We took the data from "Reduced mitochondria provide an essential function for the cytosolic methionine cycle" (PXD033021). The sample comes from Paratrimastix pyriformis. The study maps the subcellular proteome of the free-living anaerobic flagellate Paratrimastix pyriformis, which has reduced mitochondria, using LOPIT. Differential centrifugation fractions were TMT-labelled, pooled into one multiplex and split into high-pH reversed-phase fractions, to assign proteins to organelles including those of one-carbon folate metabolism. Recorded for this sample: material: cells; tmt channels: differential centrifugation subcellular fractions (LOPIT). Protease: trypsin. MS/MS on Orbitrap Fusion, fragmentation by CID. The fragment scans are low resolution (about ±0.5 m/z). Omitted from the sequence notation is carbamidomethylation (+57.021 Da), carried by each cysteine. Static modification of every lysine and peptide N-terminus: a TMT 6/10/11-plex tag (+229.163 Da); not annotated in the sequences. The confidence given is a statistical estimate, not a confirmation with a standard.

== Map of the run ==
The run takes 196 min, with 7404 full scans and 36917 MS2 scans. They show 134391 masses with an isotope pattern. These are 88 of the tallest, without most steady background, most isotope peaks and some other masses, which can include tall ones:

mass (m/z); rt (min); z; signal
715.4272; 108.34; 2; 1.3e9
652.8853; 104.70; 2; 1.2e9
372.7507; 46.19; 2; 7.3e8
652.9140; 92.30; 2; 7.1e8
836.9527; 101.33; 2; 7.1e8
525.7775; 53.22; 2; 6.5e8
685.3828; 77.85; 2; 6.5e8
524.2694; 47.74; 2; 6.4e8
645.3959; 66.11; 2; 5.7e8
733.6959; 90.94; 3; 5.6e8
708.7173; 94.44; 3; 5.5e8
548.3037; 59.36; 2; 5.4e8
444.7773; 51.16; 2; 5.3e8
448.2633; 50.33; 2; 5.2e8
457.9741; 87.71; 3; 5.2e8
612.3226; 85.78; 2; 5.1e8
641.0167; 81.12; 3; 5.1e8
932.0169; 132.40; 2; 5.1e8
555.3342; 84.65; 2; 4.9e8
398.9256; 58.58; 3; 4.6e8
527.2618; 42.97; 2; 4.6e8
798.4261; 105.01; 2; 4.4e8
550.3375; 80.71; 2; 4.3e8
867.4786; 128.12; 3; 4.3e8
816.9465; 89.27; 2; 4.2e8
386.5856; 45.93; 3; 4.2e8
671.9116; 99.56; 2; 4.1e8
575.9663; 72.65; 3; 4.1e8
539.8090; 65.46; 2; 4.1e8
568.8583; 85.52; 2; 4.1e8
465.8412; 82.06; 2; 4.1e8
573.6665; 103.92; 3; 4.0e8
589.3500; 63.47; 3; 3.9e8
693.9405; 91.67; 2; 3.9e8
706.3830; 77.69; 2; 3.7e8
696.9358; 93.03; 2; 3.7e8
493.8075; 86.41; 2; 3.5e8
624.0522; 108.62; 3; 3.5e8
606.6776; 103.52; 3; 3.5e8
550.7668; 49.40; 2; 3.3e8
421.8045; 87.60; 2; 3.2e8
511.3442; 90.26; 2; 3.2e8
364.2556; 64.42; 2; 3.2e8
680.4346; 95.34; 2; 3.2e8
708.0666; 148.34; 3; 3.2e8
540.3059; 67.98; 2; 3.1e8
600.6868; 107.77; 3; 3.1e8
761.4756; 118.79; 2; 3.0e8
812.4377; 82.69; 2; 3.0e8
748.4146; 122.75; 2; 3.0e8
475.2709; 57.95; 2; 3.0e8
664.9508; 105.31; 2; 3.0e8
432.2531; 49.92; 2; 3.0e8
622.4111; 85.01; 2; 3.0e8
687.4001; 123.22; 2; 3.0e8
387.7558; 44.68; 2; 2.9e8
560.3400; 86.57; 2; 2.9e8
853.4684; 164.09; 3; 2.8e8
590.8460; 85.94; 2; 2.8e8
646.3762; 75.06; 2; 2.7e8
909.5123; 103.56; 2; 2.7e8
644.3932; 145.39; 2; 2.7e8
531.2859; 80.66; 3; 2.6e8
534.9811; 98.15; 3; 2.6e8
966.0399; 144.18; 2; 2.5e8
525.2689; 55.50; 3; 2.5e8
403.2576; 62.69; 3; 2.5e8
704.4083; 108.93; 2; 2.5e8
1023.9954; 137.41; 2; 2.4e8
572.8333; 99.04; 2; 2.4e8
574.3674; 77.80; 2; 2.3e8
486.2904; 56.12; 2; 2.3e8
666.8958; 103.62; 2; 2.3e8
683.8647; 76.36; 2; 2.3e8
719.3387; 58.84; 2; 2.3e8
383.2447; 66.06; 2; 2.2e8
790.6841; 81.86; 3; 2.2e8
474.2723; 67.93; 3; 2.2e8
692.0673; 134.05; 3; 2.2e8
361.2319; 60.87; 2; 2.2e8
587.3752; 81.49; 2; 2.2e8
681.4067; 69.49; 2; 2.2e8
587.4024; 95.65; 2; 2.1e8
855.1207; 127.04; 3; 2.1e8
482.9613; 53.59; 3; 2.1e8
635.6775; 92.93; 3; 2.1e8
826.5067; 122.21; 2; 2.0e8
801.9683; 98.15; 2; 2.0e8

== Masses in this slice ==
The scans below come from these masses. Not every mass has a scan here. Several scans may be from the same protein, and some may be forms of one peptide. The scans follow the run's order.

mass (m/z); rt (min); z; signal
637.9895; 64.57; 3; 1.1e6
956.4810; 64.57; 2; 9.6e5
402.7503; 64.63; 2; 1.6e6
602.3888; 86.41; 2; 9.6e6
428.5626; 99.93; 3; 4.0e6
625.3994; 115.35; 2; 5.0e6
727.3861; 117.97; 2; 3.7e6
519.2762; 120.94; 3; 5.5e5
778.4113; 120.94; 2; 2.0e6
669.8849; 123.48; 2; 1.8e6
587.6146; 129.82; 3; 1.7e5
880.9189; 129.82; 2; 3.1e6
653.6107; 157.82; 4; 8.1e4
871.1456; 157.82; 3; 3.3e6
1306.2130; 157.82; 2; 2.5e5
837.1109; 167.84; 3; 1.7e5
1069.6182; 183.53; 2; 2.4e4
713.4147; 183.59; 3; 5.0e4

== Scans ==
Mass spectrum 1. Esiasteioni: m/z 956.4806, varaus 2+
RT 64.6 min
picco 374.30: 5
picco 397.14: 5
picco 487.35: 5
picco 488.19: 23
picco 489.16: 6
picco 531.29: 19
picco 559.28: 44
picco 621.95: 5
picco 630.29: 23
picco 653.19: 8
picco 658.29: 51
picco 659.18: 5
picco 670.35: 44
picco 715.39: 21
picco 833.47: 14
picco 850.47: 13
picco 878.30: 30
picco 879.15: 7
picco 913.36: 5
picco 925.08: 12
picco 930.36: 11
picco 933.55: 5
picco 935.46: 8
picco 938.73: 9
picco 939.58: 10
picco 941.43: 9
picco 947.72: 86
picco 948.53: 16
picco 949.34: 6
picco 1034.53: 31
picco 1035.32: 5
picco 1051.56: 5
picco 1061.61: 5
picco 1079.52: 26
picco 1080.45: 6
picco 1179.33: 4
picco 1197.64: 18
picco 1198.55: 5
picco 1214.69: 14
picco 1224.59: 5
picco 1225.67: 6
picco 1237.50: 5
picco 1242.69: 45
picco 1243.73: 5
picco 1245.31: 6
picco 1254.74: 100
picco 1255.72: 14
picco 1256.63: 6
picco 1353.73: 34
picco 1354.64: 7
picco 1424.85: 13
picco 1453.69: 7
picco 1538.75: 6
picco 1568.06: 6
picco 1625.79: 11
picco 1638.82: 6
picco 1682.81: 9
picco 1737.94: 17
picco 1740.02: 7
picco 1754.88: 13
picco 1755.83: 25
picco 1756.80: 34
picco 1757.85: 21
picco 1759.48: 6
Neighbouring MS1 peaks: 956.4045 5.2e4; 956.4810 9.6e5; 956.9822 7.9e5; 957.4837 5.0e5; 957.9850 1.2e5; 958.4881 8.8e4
Interpreted peaks:
m/z 670.35: y6
m/z 833.47: y7 +Y
m/z 1034.53: y9 +SN
m/z 1197.64: y10 +Y
m/z 1254.74: y11 +G
m/z 1353.73: y12 +V
m/z 1424.85: y13 +A
m/z 1538.75: y14 +N
m/z 1625.79: y15 +S
m/z 374.30: b2 +GS
m/z 488.19: b3 +N
m/z 559.28: b4 +A
m/z 658.29: b5 +V
m/z 715.39: b6 +G
m/z 878.30: b7 +Y
m/z 1079.52: b9 +SN
m/z 1242.69: b10 +Y
m/z 1453.69: b12 +PN
m/z 1638.82: b14 +NA
m/z 1737.94: b15 +V
m/z 930.36: y8-NH3
m/z 1237.50: y11-NH3
m/z 1061.61: b9-H2O
m/z 1224.59: b10-H2O
m/z 1225.67: b10-NH3
m/z 531.29: a4
m/z 630.29: a5
m/z 850.47: a7
m/z 1051.56: a9
m/z 1214.69: a10
m/z 947.72: precursor-H2O²⁺
m/z 489.16: b3 iso1
m/z 659.18: b5 iso1
m/z 879.15: b7 iso1
m/z 1080.45: b9 iso1
m/z 1198.55: y10 iso1
m/z 1243.73: b10 iso1
m/z 1255.72: y11 iso1
m/z 1354.64: y12 iso1
Assignment: GSNAVGYSNYPNNAVR, 99%

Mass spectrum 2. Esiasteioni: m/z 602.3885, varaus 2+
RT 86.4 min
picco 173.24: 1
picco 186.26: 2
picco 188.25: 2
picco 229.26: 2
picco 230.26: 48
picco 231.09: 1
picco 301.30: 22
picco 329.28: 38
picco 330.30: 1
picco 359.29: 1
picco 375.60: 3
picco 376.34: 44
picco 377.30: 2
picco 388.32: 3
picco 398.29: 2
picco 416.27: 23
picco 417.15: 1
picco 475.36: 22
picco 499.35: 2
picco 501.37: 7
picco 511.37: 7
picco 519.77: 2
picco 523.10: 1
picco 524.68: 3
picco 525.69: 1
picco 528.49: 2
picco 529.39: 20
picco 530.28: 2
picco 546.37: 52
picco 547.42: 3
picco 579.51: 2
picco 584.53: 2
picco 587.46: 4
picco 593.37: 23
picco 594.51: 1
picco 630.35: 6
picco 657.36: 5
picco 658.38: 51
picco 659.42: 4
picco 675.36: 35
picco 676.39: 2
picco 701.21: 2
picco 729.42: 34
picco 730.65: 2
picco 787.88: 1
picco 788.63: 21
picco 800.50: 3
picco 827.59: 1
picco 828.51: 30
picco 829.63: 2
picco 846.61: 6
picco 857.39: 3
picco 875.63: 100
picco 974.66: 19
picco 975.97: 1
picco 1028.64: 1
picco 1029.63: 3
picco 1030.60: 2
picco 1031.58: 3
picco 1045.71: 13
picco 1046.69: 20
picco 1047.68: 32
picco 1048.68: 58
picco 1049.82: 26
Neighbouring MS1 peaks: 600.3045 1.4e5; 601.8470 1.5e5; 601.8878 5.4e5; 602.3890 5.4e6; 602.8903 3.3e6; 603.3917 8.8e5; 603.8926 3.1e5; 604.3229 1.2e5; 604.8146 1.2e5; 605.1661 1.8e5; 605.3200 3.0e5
Interpreted peaks:
m/z 376.34: y1 +K
m/z 475.36: y2 +V
m/z 546.37: y3 +A
m/z 675.36: y4 +E
m/z 788.63: y5 +L
m/z 875.63: y6 +S
m/z 329.28: b1 +V
m/z 416.27: b2 +S
m/z 529.39: b3 +L
m/z 658.38: b4 +E
m/z 729.42: b5 +A
m/z 828.51: b6 +V
m/z 528.49: y3-H2O
m/z 657.36: y4-H2O
m/z 398.29: b2-H2O
m/z 511.37: b3-H2O
m/z 301.30: a1
m/z 388.32: a2
m/z 501.37: a3
m/z 630.35: a4
m/z 800.50: a6
m/z 593.37: precursor-H2O²⁺
m/z 377.30: y1 iso1
m/z 417.15: b2 iso1
m/z 530.28: b3 iso1
m/z 547.42: y3 iso1
m/z 659.42: b4 iso1
m/z 676.39: y4 iso1
m/z 829.63: b6 iso1
Assignment: VSLEAVK, 99%

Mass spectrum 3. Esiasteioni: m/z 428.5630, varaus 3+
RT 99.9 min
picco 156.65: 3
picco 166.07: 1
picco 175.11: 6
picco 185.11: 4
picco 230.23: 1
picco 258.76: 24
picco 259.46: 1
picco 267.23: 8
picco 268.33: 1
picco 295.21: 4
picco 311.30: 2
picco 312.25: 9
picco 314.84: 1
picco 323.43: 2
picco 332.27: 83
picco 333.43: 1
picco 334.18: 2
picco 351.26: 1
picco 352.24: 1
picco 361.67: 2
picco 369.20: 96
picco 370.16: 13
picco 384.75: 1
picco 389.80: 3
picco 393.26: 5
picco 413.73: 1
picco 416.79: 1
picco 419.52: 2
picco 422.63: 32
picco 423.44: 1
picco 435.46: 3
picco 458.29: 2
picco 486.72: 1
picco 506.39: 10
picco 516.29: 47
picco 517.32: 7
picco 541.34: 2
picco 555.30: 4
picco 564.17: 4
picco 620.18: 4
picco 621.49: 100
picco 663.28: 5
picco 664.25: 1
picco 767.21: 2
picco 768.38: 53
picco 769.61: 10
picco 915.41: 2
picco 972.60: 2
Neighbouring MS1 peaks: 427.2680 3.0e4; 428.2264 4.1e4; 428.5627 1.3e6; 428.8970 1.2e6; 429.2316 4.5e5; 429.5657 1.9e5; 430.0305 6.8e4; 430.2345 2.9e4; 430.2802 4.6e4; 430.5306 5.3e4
Interpreted peaks:
m/z 175.11: y1 +R
m/z 312.25: y2 +H
m/z 156.65: y2²⁺
m/z 369.20: y3 +G
m/z 185.11: y3²⁺
m/z 516.29: y4 +F
m/z 258.76: y4²⁺
m/z 663.28: y5 +F
m/z 332.27: y5²⁺
m/z 389.80: y6²⁺ +D
m/z 393.26: b1 +Y
m/z 506.39: b2 +L
m/z 621.49: b3 +D
m/z 768.38: b4 +F
m/z 555.30: b7²⁺ +FGH
m/z 295.21: y2-NH3
m/z 422.63: precursor-H2O³⁺
m/z 370.16: y3 iso1
m/z 517.32: y4 iso1
m/z 664.25: y5 iso1
Assignment: YLDFFGHR, 99%

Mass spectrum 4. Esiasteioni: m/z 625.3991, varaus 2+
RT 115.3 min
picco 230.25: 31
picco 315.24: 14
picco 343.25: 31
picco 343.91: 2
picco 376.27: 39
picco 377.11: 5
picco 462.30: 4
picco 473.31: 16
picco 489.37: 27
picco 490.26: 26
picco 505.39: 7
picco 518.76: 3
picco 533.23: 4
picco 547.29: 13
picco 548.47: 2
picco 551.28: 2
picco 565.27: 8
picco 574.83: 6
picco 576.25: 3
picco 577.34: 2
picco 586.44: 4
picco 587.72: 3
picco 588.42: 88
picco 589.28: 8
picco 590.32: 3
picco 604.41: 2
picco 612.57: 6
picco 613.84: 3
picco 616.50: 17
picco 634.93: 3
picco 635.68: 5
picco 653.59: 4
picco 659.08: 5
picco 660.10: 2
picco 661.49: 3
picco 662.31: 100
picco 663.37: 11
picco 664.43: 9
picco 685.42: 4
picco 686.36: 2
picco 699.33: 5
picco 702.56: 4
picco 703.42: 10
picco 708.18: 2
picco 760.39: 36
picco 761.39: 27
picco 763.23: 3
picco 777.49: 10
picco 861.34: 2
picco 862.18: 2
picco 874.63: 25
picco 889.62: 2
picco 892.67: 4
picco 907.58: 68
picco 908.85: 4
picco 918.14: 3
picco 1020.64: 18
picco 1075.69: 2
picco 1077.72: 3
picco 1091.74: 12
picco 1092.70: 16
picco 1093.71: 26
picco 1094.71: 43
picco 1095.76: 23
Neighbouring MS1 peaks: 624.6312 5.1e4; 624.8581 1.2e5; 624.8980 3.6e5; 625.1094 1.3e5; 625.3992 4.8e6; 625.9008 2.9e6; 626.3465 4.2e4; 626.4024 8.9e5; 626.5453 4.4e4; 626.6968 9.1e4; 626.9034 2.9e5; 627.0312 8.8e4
Interpreted peaks:
m/z 376.27: y1 +K
m/z 489.37: y2 +I
m/z 588.42: y3 +V
m/z 703.42: y4 +D
m/z 760.39: y5 +G
m/z 907.58: y6 +F
m/z 343.25: b1 +L
m/z 490.26: b2 +F
m/z 547.29: b3 +G
m/z 662.31: b4 +D
m/z 874.63: b6 +VI
m/z 685.42: y4-H2O
m/z 473.31: b2-NH3
m/z 315.24: a1
m/z 462.30: a2
m/z 616.50: precursor-H2O²⁺
m/z 377.11: y1 iso1
m/z 548.47: b3 iso1
m/z 589.28: y3 iso1
m/z 663.37: b4 iso1
Assignment: LFGDVIK, 99%

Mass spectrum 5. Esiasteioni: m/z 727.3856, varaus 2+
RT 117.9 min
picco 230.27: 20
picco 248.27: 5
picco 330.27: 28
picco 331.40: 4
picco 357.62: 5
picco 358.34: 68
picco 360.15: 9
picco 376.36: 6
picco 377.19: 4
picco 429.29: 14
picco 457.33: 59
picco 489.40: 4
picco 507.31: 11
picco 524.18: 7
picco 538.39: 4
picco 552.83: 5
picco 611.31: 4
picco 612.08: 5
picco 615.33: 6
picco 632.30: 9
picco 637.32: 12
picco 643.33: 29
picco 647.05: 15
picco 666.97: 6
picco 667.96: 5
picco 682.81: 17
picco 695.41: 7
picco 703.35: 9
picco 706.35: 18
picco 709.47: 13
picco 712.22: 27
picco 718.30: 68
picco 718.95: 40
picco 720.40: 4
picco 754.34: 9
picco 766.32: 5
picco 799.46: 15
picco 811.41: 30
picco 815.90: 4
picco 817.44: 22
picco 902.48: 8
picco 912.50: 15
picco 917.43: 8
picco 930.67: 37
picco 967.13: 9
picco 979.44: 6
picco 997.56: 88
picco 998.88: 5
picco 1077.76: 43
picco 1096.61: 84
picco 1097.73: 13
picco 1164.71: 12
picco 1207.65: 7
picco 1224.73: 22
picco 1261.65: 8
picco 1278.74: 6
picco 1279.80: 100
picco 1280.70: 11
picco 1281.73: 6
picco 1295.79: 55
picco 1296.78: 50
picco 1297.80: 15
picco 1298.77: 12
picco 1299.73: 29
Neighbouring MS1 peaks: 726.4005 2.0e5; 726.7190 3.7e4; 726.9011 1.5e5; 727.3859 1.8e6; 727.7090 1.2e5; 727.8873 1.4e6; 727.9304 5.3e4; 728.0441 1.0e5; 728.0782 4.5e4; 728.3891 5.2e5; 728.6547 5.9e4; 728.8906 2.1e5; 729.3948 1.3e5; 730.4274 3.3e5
Interpreted peaks:
m/z 524.18: y4
m/z 637.32: y5 +L
m/z 811.41: y7 +SS
m/z 997.56: y8 +W
m/z 1096.61: y9 +V
m/z 358.34: b1 +Q
m/z 457.33: b2 +V
m/z 643.33: b3 +W
m/z 817.44: b5 +SS
m/z 930.67: b6 +L
m/z 1077.76: b7 +F
m/z 1164.71: b8 +S
m/z 1279.80: b9 +D
m/z 360.15: y3-NH3
m/z 507.31: y4-NH3
m/z 706.35: y6-H2O
m/z 979.44: y8-H2O
m/z 799.46: b5-H2O
m/z 912.50: b6-H2O
m/z 1261.65: b9-H2O
m/z 330.27: a1
m/z 429.29: a2
m/z 615.33: a3
m/z 718.30: precursor-H2O²⁺
m/z 1097.73: y9 iso1
m/z 1280.70: b9 iso1
Assignment: QVWSSLFSDR, 99%

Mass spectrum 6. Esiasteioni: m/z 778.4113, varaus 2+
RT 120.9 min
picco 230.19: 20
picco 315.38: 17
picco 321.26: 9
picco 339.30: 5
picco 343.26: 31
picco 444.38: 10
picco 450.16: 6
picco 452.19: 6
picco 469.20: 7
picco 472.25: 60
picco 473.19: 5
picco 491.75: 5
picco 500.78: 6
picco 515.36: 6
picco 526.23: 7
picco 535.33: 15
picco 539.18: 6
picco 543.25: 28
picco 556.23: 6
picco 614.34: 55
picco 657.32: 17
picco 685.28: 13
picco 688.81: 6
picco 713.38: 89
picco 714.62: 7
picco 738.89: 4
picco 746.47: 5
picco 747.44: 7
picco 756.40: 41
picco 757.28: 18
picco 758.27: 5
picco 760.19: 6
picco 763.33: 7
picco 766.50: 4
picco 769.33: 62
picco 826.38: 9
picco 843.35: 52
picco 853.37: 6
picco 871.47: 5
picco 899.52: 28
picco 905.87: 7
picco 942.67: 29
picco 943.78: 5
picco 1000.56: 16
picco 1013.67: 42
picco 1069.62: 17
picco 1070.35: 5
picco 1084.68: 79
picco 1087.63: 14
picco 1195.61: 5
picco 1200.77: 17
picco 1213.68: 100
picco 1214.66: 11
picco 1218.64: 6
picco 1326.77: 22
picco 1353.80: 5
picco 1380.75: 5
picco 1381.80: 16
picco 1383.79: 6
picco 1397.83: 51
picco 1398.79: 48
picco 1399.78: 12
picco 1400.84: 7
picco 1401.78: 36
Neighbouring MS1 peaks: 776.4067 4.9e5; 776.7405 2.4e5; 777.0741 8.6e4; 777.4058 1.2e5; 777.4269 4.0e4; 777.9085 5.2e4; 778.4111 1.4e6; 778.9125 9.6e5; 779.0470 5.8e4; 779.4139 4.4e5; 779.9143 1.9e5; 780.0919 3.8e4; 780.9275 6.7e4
Interpreted peaks:
m/z 469.20: y3 +MYR
m/z 556.23: y4 +S
m/z 657.32: y5 +T
m/z 843.35: y6 +W
m/z 942.67: y7 +V
m/z 1013.67: y8 +A
m/z 1084.68: y9 +A
m/z 1213.68: y10 +E
m/z 343.26: b1 +I
m/z 472.25: b2 +E
m/z 543.25: b3 +A
m/z 614.34: b4 +A
m/z 713.38: b5 +V
m/z 899.52: b6 +W
m/z 1000.56: b7 +T
m/z 1087.63: b8 +S
m/z 1218.64: b9 +M
m/z 1381.80: b10 +Y
m/z 321.26: y2-NH3
m/z 452.19: y3-NH3
m/z 539.18: y4-NH3
m/z 826.38: y6-NH3
m/z 1195.61: y10-H2O
m/z 1069.62: b8-H2O
m/z 1200.77: b9-H2O
m/z 315.38: a1
m/z 444.38: a2
m/z 515.36: a3
m/z 871.47: a6
m/z 1353.80: a10
m/z 769.33: precursor-H2O²⁺
m/z 473.19: b2 iso1
m/z 943.78: y7 iso1
m/z 1214.66: y10 iso1
Assignment: IEAAVWTSMYR, 99%

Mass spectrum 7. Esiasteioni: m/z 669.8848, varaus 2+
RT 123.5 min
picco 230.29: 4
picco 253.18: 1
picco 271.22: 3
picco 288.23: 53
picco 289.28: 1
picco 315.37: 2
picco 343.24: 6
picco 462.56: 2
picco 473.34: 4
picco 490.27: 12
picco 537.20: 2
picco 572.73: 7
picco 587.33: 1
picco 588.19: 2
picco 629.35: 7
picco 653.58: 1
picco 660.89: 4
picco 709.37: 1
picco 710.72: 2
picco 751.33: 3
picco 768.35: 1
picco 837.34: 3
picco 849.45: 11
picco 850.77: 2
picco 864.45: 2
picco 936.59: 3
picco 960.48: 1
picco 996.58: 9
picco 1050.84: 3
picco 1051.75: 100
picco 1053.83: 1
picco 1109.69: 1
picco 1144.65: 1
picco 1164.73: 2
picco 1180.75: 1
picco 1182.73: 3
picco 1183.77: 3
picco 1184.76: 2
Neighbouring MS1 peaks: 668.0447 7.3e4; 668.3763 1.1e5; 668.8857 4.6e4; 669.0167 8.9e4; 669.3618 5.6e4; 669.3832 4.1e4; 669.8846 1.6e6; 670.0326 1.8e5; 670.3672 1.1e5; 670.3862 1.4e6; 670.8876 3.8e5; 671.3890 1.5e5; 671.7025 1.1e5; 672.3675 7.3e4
Interpreted peaks:
m/z 288.23: y2 +LR
m/z 849.45: y7
m/z 996.58: y8 +F
m/z 343.24: b1 +L
m/z 490.27: b2 +F
m/z 936.59: b6
m/z 1051.75: b7 +D
m/z 1164.73: b8 +L
m/z 271.22: y2-NH3
m/z 473.34: b2-NH3
m/z 315.37: a1
m/z 660.89: precursor-H2O²⁺
Assignment: LFPSYVDLR, 99%

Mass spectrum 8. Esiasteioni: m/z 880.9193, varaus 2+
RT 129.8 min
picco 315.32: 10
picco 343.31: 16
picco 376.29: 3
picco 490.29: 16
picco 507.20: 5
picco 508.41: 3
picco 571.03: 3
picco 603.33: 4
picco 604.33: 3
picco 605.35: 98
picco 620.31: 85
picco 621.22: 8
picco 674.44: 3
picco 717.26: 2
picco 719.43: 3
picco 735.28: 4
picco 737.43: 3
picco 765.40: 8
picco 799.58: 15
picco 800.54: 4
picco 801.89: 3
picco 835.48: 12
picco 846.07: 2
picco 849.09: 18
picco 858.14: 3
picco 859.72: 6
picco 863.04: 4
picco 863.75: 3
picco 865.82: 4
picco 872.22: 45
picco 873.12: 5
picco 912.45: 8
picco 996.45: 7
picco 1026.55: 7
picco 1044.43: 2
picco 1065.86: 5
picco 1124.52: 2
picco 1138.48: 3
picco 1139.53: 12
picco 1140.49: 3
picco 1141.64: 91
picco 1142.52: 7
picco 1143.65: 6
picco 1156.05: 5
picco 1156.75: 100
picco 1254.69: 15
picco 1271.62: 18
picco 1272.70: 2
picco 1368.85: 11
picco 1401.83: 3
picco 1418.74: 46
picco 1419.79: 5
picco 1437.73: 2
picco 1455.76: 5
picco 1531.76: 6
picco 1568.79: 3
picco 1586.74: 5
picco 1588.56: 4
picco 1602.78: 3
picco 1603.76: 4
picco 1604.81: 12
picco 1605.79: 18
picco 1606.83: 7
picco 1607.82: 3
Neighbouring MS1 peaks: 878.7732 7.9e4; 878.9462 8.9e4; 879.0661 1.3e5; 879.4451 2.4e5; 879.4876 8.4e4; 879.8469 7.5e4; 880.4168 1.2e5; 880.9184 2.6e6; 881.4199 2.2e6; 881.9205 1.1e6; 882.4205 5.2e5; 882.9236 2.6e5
Interpreted peaks:
m/z 507.20: y4
m/z 620.31: y5 +L
m/z 735.28: y6 +D
m/z 849.09: y7 +N
m/z 996.45: y8 +F
m/z 1156.75: y9 +C
m/z 1271.62: y10 +D
m/z 1418.74: y11 +F
m/z 343.31: b1 +I
m/z 490.29: b2 +F
m/z 605.35: b3 +D
m/z 765.40: b4 +C
m/z 912.45: b5 +F
m/z 1026.55: b6 +N
m/z 1141.64: b7 +D
m/z 1254.69: b8 +L
m/z 1368.85: b9 +N
m/z 1455.76: b10 +S
m/z 1586.74: b11 +M
m/z 376.29: y3-NH3
m/z 603.33: y5-NH3
m/z 717.26: y6-H2O
m/z 1138.48: y9-H2O
m/z 1139.53: y9-NH3
m/z 1124.52: b7-NH3
m/z 1437.73: b10-H2O
m/z 1568.79: b11-H2O
m/z 315.32: a1
m/z 737.43: a4
m/z 872.22: precursor-H2O²⁺
m/z 621.22: y5 iso1
m/z 1140.49: y9-NH3 iso1
m/z 1142.52: b7 iso1
m/z 1272.70: y10 iso1
m/z 1419.79: y11 iso1
Assignment: IFDCFNDLNSMR, 99%

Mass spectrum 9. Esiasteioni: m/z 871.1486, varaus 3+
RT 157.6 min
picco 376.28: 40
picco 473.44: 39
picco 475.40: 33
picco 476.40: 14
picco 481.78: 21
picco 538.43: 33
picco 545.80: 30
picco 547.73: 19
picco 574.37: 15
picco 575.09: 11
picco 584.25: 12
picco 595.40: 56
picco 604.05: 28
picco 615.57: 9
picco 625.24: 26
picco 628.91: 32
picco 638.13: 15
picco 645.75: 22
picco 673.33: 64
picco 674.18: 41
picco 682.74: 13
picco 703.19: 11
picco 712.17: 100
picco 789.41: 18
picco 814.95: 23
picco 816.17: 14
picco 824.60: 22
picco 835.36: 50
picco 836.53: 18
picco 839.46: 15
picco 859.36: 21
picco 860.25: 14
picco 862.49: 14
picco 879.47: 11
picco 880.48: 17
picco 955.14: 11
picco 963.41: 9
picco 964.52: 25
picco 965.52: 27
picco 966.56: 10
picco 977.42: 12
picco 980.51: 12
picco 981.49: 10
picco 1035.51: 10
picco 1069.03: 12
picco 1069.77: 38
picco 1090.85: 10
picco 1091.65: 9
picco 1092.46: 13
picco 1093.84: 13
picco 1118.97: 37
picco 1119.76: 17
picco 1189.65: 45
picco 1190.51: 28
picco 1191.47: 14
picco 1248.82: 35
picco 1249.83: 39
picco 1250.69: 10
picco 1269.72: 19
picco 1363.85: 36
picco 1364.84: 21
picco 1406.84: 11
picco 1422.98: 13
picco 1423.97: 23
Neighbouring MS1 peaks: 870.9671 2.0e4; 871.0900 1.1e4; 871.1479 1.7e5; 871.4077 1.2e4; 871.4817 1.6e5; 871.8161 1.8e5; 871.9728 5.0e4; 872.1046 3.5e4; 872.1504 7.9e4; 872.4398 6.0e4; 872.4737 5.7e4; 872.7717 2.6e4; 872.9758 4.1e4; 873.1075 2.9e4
Interpreted peaks:
m/z 835.36: y7
m/z 964.52: y8 +E
m/z 1035.51: y9 +A
m/z 1092.46: y10 +G
m/z 1189.65: y11 +P
m/z 595.40: y11²⁺
m/z 645.75: y12²⁺ +T
m/z 879.47: b6
m/z 980.51: b7 +T
m/z 1093.84: b8 +L
m/z 1422.98: b11 +IDT
m/z 712.17: b11²⁺
m/z 789.41: b13²⁺ +PG
m/z 824.60: b14²⁺ +A
m/z 1118.97: b19²⁺
m/z 703.19: b11-H2O²⁺ or y13²⁺
m/z 836.53: y7 iso1
m/z 1190.51: y11 iso1
Assignment: LQIPVVTLIDTPGAEPSFEAER, 99%

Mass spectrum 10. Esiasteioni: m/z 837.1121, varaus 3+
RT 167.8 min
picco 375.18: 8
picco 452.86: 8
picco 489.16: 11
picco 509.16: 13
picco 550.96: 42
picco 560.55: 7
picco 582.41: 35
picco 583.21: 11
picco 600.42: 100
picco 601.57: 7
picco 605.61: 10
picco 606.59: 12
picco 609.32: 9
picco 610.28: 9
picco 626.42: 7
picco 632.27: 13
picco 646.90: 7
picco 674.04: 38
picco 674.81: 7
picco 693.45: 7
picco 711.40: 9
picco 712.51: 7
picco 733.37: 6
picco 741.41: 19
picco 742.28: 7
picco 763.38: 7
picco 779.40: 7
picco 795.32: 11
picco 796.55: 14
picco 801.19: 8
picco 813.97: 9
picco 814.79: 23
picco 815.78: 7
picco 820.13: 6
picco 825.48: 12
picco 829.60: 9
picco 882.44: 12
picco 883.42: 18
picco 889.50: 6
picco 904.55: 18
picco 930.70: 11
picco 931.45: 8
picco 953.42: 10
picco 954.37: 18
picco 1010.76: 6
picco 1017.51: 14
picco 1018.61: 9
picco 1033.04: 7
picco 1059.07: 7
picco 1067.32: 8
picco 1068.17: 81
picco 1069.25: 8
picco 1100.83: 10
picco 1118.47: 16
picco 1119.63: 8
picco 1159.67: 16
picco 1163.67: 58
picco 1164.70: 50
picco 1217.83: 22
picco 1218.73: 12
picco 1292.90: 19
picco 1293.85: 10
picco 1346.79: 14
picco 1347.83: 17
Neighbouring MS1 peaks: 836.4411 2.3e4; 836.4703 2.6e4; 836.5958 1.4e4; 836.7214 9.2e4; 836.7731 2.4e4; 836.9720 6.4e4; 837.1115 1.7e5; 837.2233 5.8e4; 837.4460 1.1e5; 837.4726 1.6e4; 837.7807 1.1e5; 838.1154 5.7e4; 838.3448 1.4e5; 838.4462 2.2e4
Interpreted peaks:
m/z 375.18: y3 +TVR
m/z 632.27: y5 +WA
m/z 795.32: y6 +Y
m/z 882.44: y7 +S
m/z 953.42: y8 +A
m/z 1163.67: y10 +PL
m/z 582.41: y10²⁺
m/z 646.90: y11²⁺ +E
m/z 626.42: b4
m/z 741.41: b5 +D
m/z 904.55: b6 +Y
m/z 1017.51: b7 +L
m/z 1217.83: b9 +TV
m/z 1346.79: b10 +E
m/z 674.04: b10²⁺
m/z 814.79: b13²⁺ +PLA
m/z 1068.17: b17²⁺
m/z 930.70: b15-H2O²⁺
m/z 1059.07: b17-H2O²⁺
m/z 1118.47: b8 or b18²⁺
m/z 742.28: b5 iso1
m/z 1018.61: b7 iso1
m/z 1164.70: y10 iso1
m/z 1218.73: b9 iso1
Assignment: DPAIDYLTVEPLASYWATVR, 99%

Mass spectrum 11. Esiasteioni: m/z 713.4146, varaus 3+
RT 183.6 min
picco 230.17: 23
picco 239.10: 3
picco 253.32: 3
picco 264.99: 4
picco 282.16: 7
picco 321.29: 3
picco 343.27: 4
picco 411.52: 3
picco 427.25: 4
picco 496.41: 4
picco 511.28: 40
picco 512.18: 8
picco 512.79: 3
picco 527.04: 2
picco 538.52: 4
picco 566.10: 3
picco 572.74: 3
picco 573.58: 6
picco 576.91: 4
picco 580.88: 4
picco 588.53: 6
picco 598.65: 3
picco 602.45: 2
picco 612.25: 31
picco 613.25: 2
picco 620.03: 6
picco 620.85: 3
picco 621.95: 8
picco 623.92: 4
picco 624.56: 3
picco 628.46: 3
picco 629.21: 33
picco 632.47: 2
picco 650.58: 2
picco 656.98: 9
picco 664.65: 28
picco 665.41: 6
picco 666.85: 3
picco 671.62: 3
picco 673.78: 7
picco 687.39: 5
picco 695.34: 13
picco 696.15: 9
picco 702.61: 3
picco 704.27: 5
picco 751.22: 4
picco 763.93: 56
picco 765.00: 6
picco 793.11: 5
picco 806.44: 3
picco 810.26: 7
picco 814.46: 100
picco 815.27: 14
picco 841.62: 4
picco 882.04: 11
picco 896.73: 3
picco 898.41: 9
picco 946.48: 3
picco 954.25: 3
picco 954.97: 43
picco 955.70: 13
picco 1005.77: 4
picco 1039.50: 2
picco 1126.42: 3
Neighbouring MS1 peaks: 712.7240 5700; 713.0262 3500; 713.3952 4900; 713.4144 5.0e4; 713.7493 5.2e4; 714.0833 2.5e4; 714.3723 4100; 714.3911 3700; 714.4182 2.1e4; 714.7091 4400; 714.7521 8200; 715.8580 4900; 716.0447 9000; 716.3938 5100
Interpreted peaks:
m/z 230.17: y2 +PN
m/z 343.27: y3 +L
m/z 511.28: y5 +PA
m/z 612.25: y6 +T
m/z 687.39: b5
m/z 629.21: b11²⁺
m/z 664.65: b12²⁺ +A
m/z 763.93: b14²⁺ +VV
m/z 814.46: b15²⁺ +T
m/z 898.41: b17²⁺ +PA
m/z 954.97: b18²⁺ +L
m/z 882.04: y18-H2O²⁺
m/z 512.18: y5 iso1
m/z 613.25: y6 iso1
Assignment: AGDTISSGILLAVVTPALPN, 90%

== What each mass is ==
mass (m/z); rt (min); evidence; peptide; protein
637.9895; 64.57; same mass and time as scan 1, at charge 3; GSNAVGYSNYPNNAVR; acetyl-CoA carboxytransferase (A0ABQ8UHD7)
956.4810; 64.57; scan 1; GSNAVGYSNYPNNAVR; acetyl-CoA carboxytransferase (A0ABQ8UHD7)
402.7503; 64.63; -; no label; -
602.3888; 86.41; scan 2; VSLEAVK; acetyl-CoA carboxytransferase (A0ABQ8UHD7)
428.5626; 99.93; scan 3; YLDFFGHR; Phosphoenolpyruvate synthase (A0ABQ8UWG6)
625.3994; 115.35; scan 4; LFGDVIK; acetyl-CoA carboxytransferase (A0ABQ8UHD7)
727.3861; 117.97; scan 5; QVWSSLFSDR; Phosphoenolpyruvate synthase (A0ABQ8UWG6)
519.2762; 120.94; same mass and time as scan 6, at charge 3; IEAAVWTSMYR; Phosphoenolpyruvate synthase (A0ABQ8UWG6)
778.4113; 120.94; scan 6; IEAAVWTSMYR; Phosphoenolpyruvate synthase (A0ABQ8UWG6)
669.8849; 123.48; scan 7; LFPSYVDLR; acetyl-CoA carboxytransferase (A0ABQ8UHD7)
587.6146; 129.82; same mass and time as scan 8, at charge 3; IFDCFNDLNSMR; acetyl-CoA carboxytransferase (A0ABQ8UHD7)
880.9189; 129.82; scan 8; IFDCFNDLNSMR; acetyl-CoA carboxytransferase (A0ABQ8UHD7)
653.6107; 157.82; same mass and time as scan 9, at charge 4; LQIPVVTLIDTPGAEPSFEAER; acetyl-CoA carboxytransferase (A0ABQ8UHD7)
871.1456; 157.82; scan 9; LQIPVVTLIDTPGAEPSFEAER; acetyl-CoA carboxytransferase (A0ABQ8UHD7)
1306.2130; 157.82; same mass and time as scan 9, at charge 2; LQIPVVTLIDTPGAEPSFEAER; acetyl-CoA carboxytransferase (A0ABQ8UHD7)
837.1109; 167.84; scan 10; DPAIDYLTVEPLASYWATVR; acetyl-CoA carboxytransferase (A0ABQ8UHD7)
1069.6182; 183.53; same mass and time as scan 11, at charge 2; AGDTISSGILLAVVTPALPN; acetyl-CoA carboxytransferase (A0ABQ8UHD7)
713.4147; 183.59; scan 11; AGDTISSGILLAVVTPALPN; acetyl-CoA carboxytransferase (A0ABQ8UHD7)

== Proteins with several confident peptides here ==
- Scans 1, 2, 4, 7, 8, 9, 10 and 11: 8 peptides of acetyl-CoA carboxytransferase (PAPYR_5624, A0ABQ8UHD7). These scans cover residues 338-346, 409-430, 790-805, 821-839, 968-987, 1043-1049 and 1326-1345 of its 1345 residues.
- Scans 3, 5 and 6: 3 peptides of Phosphoenolpyruvate synthase (PAPYR_1266, A0ABQ8UWG6). These scans cover residues 149-158, 663-670 and 759-769 of its 1680 residues.